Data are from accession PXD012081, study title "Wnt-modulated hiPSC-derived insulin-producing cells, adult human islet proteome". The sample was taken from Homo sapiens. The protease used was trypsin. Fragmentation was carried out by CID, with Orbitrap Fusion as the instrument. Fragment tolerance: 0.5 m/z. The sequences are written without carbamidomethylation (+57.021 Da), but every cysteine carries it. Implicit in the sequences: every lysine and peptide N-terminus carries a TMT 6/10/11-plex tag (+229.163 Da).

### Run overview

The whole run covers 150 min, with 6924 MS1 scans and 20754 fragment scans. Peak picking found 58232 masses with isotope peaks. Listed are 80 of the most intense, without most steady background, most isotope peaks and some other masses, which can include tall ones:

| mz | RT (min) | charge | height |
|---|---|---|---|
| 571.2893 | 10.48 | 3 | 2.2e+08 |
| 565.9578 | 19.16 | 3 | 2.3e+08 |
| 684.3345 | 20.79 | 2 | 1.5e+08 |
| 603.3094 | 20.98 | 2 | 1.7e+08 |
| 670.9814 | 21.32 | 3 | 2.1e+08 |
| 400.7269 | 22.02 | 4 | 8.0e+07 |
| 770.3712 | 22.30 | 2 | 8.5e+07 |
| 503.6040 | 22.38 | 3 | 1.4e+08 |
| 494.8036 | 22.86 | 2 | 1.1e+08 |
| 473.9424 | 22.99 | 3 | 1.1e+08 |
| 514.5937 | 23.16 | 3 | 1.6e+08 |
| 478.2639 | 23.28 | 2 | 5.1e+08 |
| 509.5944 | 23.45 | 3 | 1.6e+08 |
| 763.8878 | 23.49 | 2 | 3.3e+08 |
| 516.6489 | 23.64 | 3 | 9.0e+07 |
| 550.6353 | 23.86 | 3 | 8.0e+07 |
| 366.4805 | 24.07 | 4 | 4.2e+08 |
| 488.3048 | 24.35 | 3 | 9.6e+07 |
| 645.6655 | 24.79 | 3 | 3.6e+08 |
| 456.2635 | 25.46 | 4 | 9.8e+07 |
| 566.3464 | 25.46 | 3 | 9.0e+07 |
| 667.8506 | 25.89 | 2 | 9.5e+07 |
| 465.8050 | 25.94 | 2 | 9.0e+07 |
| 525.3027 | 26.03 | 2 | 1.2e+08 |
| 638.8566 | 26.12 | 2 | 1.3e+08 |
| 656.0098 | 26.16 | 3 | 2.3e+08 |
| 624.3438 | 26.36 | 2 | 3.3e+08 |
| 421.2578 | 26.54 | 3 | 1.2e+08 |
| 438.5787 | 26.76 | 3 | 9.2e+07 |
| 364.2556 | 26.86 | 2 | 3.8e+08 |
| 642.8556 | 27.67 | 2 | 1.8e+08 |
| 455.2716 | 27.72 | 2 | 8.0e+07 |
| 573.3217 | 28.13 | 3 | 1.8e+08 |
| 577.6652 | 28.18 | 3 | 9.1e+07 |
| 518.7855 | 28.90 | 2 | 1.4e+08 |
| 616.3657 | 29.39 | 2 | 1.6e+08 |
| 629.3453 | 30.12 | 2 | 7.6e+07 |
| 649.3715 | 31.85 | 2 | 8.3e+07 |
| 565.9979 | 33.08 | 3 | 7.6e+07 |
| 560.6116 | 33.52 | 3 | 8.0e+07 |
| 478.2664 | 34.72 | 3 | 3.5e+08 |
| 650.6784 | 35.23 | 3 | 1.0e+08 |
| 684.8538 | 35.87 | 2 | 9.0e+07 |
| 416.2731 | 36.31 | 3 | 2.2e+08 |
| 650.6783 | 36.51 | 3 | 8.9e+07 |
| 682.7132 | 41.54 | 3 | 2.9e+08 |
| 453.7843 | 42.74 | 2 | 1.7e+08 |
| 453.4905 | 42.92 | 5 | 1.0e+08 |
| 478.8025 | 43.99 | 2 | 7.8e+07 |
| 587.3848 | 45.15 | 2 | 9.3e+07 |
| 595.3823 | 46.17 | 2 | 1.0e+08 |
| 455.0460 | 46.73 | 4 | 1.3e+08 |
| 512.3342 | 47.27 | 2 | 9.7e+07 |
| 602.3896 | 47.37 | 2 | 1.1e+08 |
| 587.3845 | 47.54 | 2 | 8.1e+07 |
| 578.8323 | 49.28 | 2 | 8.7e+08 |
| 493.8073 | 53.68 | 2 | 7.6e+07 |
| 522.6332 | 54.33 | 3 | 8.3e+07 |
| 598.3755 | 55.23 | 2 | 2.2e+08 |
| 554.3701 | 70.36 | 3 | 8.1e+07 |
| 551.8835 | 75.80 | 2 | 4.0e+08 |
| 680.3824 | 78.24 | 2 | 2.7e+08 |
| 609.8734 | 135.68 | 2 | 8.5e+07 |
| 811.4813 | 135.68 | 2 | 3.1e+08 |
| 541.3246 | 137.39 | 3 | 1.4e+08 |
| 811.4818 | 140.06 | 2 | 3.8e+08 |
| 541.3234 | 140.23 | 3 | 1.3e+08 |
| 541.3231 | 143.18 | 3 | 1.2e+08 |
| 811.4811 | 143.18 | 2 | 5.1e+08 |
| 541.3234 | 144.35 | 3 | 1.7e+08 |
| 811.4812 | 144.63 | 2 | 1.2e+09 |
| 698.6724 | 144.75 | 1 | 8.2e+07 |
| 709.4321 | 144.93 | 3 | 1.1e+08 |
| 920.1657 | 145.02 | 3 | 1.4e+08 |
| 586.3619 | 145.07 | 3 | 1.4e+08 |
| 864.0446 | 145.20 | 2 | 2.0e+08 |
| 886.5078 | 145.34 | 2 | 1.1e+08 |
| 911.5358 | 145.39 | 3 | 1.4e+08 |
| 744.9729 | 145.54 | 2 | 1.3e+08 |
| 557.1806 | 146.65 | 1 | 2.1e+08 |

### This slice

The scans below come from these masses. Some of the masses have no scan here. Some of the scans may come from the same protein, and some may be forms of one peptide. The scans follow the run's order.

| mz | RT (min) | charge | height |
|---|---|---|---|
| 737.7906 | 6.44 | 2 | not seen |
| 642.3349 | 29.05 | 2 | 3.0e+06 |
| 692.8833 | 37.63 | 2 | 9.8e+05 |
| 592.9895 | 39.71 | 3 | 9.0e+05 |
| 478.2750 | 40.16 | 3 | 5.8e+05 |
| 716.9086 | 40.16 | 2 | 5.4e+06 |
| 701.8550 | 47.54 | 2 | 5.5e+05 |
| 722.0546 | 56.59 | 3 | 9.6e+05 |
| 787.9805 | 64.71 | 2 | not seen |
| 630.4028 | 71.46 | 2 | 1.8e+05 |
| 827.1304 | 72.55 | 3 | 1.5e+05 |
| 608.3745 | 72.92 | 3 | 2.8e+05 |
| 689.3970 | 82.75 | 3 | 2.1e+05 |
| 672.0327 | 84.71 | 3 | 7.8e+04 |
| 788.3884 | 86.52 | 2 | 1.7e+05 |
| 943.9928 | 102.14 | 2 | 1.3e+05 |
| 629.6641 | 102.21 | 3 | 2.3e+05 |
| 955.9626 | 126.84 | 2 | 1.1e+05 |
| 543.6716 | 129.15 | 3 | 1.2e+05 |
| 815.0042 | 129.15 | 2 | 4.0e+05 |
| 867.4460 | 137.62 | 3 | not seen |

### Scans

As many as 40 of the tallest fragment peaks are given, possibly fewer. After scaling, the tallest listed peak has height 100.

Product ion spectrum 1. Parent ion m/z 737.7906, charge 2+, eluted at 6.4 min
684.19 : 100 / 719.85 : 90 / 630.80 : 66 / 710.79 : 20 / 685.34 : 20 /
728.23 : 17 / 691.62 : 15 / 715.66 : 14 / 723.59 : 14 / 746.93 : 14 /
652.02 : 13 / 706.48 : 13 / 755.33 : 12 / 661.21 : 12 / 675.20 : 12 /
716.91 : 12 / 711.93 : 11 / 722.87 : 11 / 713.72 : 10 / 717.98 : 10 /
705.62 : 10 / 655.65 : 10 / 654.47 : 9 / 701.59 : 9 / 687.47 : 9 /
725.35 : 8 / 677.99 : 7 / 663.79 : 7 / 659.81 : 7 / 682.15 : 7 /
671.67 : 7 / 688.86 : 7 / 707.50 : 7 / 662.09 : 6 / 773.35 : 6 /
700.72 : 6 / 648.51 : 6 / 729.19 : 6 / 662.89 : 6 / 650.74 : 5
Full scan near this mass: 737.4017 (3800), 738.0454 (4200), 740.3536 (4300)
Proposed sequence: unknown

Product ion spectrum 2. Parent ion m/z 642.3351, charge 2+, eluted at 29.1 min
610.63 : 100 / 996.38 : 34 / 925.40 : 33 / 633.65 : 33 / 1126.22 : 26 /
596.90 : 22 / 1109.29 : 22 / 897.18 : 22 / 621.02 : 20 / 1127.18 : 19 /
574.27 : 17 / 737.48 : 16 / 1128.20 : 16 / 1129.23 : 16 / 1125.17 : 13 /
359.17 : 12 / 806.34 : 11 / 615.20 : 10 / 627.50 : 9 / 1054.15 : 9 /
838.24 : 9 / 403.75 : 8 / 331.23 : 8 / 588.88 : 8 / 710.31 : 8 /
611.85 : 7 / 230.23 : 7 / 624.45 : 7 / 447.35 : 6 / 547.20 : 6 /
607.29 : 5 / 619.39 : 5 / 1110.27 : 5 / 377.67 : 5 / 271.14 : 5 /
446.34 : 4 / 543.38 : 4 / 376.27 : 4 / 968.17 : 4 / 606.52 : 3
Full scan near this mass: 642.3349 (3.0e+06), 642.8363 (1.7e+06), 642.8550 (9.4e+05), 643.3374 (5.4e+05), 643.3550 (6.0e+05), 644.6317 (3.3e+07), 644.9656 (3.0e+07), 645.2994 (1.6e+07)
Proposed sequence: ESQYCVLR - very strong, 99%
Peaks accounted for: 996.38 b6, 925.40 y7, 633.65 precursor-H2O++, 574.27 b3, 359.17 b1, 838.24 y6, 331.23 a1, 710.31 y5, 547.20 y4, 271.14 y2-NH3, 446.34 b2

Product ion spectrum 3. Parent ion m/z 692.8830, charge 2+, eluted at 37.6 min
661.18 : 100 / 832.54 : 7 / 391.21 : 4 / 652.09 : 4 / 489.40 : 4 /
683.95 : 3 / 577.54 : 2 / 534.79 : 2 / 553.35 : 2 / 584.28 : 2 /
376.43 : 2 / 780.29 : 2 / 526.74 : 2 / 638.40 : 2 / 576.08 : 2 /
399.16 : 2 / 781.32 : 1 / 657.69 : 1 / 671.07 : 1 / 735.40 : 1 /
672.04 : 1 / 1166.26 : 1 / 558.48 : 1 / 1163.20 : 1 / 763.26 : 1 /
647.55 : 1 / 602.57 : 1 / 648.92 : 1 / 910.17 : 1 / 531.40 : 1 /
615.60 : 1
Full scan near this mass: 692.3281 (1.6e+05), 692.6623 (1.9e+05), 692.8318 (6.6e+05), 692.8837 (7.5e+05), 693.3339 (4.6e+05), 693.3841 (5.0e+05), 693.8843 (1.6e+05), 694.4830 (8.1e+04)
Proposed sequence: SMESVM[Oxidation]VK - strong, 85%
Peaks accounted for: 683.95 precursor-H2O++, 577.54 b3, 534.79 y7++

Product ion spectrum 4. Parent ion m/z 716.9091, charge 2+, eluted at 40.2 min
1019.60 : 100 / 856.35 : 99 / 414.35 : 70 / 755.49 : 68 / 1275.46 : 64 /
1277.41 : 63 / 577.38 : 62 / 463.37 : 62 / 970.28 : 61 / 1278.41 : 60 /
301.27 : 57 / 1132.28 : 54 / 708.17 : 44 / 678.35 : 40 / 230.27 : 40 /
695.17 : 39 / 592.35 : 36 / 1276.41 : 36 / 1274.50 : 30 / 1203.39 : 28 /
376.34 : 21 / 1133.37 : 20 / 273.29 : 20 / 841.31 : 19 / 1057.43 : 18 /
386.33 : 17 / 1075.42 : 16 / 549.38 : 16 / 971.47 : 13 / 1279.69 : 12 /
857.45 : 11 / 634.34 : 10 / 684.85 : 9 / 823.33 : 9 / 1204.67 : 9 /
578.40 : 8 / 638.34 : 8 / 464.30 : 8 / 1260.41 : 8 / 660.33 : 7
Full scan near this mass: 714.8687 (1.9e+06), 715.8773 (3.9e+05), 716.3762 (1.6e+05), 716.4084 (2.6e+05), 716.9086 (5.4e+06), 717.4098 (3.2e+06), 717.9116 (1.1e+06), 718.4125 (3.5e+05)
Proposed sequence: ALYTYESK - very strong, 99%
Peaks accounted for: 1019.60 y6, 856.35 y5, 414.35 b2, 755.49 y4, 577.38 b3, 463.37 y2, 970.28 b6, 301.27 b1, 1132.28 y7, 708.17 precursor-H2O++, 678.35 b4, 592.35 y3, 376.34 y1, 1133.37 y7 M+1, 273.29 a1, 841.31 b5, 1057.43 b7, 386.33 a2, 549.38 a3, 971.47 b6 M+1, 857.45 y5 M+1, 823.33 b5-H2O, 578.40 b3 M+1, 464.30 y2 M+1, 660.33 b4-H2O

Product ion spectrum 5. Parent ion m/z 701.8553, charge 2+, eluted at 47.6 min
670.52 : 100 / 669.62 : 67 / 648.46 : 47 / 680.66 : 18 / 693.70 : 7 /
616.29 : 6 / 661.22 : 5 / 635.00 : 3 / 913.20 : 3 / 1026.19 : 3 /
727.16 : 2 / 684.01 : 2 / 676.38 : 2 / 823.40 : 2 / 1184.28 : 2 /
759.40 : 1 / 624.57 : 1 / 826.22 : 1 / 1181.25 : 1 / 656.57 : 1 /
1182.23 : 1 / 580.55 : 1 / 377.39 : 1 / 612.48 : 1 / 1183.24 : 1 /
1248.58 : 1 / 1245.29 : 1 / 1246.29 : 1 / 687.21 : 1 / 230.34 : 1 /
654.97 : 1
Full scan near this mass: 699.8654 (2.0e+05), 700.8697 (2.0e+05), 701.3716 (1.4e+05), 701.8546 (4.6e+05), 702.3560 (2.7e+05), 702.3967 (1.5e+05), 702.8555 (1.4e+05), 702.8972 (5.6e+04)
Proposed sequence: M[Oxidation]LSVFSTCGR - strong, 90%
Peaks accounted for: 648.46 a4, 693.70 precursor-NH3++, 913.20 y8, 1026.19 y9, 727.16 y6, 823.40 b5

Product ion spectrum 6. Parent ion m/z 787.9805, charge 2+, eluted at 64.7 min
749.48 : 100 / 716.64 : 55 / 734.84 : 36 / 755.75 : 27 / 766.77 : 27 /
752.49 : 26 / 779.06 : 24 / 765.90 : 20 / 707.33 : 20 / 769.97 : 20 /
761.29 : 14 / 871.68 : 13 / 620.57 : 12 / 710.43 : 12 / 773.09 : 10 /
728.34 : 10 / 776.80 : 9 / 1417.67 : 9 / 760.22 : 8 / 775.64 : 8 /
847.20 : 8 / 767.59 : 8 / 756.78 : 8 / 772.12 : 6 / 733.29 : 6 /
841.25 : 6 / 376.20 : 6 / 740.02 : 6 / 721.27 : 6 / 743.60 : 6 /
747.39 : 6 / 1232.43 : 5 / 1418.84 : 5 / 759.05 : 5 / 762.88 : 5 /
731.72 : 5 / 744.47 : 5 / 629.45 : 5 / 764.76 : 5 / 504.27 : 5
Proposed sequence: LSQAVLTEQK - very strong, 99%
Peaks accounted for: 779.06 precursor-H2O++, 710.43 b5-H2O, 728.34 b5, 841.25 b6, 376.20 y1, 1232.43 y9, 629.45 b4, 504.27 y2

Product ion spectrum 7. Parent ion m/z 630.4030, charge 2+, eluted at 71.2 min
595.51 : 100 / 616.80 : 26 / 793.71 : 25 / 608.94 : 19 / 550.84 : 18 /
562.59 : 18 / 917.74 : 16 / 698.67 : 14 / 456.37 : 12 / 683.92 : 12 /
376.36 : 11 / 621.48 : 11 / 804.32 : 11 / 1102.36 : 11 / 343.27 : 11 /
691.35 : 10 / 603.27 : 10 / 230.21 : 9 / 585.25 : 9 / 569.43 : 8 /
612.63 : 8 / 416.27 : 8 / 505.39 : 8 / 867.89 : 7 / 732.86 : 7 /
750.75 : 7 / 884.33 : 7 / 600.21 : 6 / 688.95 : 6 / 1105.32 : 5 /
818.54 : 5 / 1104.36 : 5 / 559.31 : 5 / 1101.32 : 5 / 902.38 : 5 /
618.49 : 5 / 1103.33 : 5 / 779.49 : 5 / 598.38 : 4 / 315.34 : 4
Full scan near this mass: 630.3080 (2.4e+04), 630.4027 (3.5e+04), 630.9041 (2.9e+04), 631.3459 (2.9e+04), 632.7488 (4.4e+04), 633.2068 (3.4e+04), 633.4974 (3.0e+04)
Proposed sequence: LLLEGEK - very strong, 99%
Peaks accounted for: 562.59 y3, 917.74 y6, 698.67 b4, 456.37 b2, 376.36 y1, 621.48 precursor-H2O++, 804.32 y5, 343.27 b1, 691.35 y4, 569.43 b3, 505.39 y2, 315.34 a1

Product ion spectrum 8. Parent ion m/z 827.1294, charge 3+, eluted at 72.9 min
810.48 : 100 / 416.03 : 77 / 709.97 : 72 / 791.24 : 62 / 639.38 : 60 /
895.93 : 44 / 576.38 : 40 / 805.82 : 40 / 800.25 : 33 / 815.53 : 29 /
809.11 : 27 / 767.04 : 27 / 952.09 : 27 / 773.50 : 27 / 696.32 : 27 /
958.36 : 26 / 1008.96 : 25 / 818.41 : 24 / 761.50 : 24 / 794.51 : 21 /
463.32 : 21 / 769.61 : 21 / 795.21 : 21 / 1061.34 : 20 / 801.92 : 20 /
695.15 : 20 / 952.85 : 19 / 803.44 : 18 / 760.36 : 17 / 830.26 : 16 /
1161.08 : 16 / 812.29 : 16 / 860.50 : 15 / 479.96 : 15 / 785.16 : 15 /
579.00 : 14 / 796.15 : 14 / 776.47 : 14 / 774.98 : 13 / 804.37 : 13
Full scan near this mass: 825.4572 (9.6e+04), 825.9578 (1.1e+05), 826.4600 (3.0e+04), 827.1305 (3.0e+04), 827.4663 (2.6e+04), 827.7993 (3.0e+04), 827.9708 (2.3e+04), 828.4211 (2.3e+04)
Proposed sequence: KQDQPTFDNSGNILSK - very strong, 99%
Peaks accounted for: 810.48 b10++, 416.03 b3++, 709.97 b8++, 895.93 b12++, 576.38 y3, 767.04 b9++, 958.36 b4, 1008.96 b14++, 761.50 y12++, 463.32 y2, 1061.34 y8, 803.44 y5, 860.50 y6, 479.96 b4++, 579.00 b6++

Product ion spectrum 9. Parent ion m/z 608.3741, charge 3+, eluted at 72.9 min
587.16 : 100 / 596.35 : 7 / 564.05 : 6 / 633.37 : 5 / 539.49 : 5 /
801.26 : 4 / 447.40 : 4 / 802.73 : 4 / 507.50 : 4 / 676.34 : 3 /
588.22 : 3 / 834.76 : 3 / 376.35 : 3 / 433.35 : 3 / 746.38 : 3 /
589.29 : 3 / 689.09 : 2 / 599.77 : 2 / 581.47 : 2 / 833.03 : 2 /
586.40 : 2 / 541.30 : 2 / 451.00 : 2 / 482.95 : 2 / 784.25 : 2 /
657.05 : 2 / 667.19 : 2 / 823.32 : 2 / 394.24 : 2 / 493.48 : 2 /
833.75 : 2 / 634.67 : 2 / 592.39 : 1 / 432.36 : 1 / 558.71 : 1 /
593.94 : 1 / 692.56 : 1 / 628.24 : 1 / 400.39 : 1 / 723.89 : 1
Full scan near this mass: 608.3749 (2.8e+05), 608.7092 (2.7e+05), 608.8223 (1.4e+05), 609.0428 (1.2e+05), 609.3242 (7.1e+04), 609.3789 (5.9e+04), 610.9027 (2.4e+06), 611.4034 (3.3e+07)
Proposed sequence: M[Oxidation]KETILWAK - very strong, 99%
Peaks accounted for: 587.16 b6-H2O++, 633.37 y3, 539.49 b5++, 447.40 y2, 376.35 y1, 746.38 y4, 689.09 b7++

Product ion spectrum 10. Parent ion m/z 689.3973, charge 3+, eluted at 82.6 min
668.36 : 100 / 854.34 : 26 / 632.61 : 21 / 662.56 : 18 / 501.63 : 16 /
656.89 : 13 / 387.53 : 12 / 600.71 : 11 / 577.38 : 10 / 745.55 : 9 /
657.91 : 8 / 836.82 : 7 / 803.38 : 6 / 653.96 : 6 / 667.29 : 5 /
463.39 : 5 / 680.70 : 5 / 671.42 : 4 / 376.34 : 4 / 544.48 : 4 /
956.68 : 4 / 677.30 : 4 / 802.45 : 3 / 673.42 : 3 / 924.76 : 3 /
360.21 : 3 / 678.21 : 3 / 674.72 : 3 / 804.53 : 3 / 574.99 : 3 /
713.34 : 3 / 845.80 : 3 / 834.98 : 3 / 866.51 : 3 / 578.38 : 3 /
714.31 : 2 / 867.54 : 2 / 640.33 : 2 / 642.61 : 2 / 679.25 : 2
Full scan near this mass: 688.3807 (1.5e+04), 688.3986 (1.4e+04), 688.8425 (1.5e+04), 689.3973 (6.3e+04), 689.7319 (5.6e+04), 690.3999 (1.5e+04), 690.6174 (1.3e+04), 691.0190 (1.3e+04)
Proposed sequence: KADLDM[Oxidation]DLLNSK - very strong, 99%
Peaks accounted for: 632.61 b7++, 501.63 b5++, 387.53 b3++, 577.38 y3, 745.55 b9++ or a3, 463.39 y2, 376.34 y1, 802.45 b10++, 673.42 y4-NH3, 574.99 b6++, 578.38 y3 M+1

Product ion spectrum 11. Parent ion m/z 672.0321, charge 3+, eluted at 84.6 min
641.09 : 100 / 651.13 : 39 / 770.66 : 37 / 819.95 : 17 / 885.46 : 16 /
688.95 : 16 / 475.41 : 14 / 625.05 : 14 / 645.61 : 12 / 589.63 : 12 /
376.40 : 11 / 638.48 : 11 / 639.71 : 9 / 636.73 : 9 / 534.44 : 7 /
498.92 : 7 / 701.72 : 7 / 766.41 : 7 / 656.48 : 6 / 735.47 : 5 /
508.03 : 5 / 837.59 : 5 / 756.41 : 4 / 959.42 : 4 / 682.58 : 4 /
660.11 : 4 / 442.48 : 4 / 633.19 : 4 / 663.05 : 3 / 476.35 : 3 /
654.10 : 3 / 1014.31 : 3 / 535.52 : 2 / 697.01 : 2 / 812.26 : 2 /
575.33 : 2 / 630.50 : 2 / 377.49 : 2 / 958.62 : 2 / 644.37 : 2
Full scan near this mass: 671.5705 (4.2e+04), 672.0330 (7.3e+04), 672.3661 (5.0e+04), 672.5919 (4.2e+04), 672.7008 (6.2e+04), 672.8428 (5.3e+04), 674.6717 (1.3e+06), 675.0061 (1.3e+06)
Proposed sequence: HGDQFSLYAQYVK - very strong, 99%
Peaks accounted for: 770.66 b11++, 819.95 b12++, 688.95 b10++, 475.41 y2, 625.05 b9++, 589.63 b8++, 376.40 y1, 638.48 y3, 766.41 y4, 508.03 b7++, 837.59 y5, 476.35 y2 M+1, 377.49 y1 M+1

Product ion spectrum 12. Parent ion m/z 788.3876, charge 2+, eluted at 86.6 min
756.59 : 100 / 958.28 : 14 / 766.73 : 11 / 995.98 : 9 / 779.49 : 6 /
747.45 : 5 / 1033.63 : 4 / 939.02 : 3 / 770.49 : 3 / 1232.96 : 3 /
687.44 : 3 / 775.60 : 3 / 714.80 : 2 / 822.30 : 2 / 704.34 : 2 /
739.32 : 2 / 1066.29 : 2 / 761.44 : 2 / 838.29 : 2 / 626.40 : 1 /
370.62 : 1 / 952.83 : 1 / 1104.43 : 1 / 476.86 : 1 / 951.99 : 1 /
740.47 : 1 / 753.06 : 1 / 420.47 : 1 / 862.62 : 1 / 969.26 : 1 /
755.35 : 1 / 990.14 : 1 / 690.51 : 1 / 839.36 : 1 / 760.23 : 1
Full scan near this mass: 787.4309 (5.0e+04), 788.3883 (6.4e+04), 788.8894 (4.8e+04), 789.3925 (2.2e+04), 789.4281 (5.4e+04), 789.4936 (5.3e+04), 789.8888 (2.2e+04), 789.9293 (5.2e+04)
Proposed sequence: M[Oxidation]TESWFSSLSR - weak, 60%
Peaks accounted for: 779.49 precursor-H2O++

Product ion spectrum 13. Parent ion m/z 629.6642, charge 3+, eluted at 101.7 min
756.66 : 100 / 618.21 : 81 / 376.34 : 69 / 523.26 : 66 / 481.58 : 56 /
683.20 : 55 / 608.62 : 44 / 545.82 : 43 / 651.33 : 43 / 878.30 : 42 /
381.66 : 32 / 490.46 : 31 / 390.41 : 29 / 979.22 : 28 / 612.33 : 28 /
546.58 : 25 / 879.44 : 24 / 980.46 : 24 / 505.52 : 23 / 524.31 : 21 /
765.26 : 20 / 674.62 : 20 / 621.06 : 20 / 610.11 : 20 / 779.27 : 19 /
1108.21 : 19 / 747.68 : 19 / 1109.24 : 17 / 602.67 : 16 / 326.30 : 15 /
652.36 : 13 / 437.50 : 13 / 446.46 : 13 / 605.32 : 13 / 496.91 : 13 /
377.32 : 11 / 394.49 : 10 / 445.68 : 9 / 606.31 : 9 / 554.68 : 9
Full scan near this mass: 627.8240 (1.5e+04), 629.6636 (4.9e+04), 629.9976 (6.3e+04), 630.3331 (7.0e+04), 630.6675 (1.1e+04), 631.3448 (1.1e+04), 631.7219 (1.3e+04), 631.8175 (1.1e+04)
Proposed sequence: FDLCLTEQQM[Oxidation]K - very strong, 99%
Peaks accounted for: 756.66 b10++, 376.34 y1, 523.26 y2, 683.20 b9++, 545.82 b7-H2O++, 651.33 y3, 878.30 b5, 490.46 b6++, 390.41 y4++, 979.22 b6, 879.44 b5 M+1, 505.52 y6++, 524.31 y2 M+1, 765.26 b4, 779.27 y4, 326.30 y3++, 652.36 y3 M+1, 605.32 b3, 377.32 y1 M+1, 445.68 y5-H2O++, 554.68 b7++

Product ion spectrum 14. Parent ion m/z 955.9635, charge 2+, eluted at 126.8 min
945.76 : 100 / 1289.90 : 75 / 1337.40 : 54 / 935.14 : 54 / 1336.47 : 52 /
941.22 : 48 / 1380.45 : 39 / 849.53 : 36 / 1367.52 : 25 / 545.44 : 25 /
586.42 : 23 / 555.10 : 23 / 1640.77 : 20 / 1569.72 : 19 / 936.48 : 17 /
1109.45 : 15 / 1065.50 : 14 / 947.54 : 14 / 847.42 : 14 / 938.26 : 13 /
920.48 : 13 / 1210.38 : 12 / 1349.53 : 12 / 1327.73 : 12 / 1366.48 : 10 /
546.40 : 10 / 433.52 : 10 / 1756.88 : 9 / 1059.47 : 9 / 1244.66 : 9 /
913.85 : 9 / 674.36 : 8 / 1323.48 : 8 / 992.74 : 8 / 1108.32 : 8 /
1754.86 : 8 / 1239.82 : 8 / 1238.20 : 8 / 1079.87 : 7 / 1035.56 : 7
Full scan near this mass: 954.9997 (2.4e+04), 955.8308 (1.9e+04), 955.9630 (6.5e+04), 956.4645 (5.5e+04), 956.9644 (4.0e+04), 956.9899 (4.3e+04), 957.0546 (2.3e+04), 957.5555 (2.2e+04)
Proposed sequence: ISDEECFVLGMEPR - weak, 60%
Peaks accounted for: 545.44 b3, 555.10 y9++, 1349.53 y11-NH3, 1366.48 y11, 546.40 b3 M+1, 674.36 b4, 1108.32 y9

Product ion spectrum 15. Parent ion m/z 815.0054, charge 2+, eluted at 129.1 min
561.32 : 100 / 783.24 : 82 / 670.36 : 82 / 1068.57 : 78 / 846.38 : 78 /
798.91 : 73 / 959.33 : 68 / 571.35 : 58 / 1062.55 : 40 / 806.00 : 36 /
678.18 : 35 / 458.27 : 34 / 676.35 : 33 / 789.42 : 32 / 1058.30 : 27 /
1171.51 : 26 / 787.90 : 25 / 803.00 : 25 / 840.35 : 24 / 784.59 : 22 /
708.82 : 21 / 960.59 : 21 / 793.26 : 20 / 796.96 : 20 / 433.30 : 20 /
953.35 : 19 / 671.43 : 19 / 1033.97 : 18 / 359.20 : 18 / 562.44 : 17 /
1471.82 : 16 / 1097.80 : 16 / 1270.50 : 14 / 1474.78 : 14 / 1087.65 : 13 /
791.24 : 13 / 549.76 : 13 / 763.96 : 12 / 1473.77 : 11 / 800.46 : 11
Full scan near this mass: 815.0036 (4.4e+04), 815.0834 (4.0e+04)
Proposed sequence: EVLVLGLDGAGK - very strong, 99%
Peaks accounted for: 561.32 y4, 783.24 b5, 670.36 b4, 1068.57 b8, 846.38 y7, 959.33 y8, 571.35 b3, 806.00 precursor-H2O++, 458.27 b2, 676.35 y5, 789.42 y6, 1171.51 y10, 840.35 b6, 433.30 y2, 953.35 b7, 671.43 b4 M+1, 359.20 b1, 562.44 y4 M+1, 1270.50 y11

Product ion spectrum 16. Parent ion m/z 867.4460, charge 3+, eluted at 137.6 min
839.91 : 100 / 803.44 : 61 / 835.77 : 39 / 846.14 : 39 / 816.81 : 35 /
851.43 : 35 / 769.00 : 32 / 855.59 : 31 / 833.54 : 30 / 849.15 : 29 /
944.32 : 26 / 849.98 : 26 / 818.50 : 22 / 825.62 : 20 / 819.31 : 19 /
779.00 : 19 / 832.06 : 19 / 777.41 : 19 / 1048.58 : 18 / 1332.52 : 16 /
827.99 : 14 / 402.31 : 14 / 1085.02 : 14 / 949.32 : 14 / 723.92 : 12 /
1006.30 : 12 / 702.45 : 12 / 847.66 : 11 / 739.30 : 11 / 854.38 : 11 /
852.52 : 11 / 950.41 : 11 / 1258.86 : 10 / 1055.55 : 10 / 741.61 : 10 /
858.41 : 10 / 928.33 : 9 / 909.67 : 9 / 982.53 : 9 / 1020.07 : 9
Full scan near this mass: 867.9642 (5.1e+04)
Proposed sequence: NYSYLHCEWATISQLEK - strong, 90%
Peaks accounted for: 833.54 y5, 777.41 b10++, 1048.58 b15++, 827.99 b11++, 739.30 b4-H2O, 928.33 b13++

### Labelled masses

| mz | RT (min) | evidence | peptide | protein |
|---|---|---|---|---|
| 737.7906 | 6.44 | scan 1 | not assigned | - |
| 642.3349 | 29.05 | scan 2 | ESQYCVLR | SYNE2 |
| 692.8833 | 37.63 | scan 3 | SMESVM[Oxidation]VK | POLR2A |
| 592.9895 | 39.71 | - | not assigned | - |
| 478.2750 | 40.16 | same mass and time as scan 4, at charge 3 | ALYTYESK | NUP205 |
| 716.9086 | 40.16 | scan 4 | ALYTYESK | NUP205 |
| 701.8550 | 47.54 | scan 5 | M[Oxidation]LSVFSTCGR | HIRA |
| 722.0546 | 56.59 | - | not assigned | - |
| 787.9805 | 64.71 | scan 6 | LSQAVLTEQK | NUP205 |
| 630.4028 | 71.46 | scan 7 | LLLEGEK | SYNE2 |
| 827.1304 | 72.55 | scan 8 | KQDQPTFDNSGNILSK | SYNE2 |
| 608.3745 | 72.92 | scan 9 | M[Oxidation]KETILWAK | SYNE2 |
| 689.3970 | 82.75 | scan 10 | KADLDM[Oxidation]DLLNSK | CHD8 |
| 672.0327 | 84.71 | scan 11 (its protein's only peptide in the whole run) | HGDQFSLYAQYVK | ARHGEF40 (rests on one peptide) |
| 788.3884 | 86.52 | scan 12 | M[Oxidation]TESWFSSLSR (uncertain) | PSMD5, if the peptide is right |
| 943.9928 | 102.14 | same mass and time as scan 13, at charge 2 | FDLCLTEQQM[Oxidation]K | MRPL19 |
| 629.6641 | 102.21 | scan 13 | FDLCLTEQQM[Oxidation]K | MRPL19 |
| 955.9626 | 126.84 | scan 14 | ISDEECFVLGMEPR (uncertain) | POLR2A, if the peptide is right |
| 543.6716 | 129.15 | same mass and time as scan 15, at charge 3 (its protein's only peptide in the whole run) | EVLVLGLDGAGK | ARL10 (rests on one peptide) |
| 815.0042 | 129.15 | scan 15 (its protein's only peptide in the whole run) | EVLVLGLDGAGK | ARL10 (rests on one peptide) |
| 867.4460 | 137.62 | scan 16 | NYSYLHCEWATISQLEK | CHD8 |

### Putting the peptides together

- Scans 2, 7, 8 and 9: 4 peptides of Nesprin-2 (SYNE2, Q8WXH0). These scans cover residues 677-692, 2140-2146, 2516-2523 and 2736-2744 of its 6885 residues.
- Scans 4 and 6: 2 peptides of Nuclear pore complex protein Nup205 (NUP205, Q92621). These scans cover residues 1346-1355 and 1549-1556 of its 2012 residues.
- Scans 10 and 16: 2 peptides of Chromodomain-helicase-DNA-binding protein 8 (CHD8, Q9HCK8). These scans cover residues 674-690 and 1380-1391 of its 2581 residues.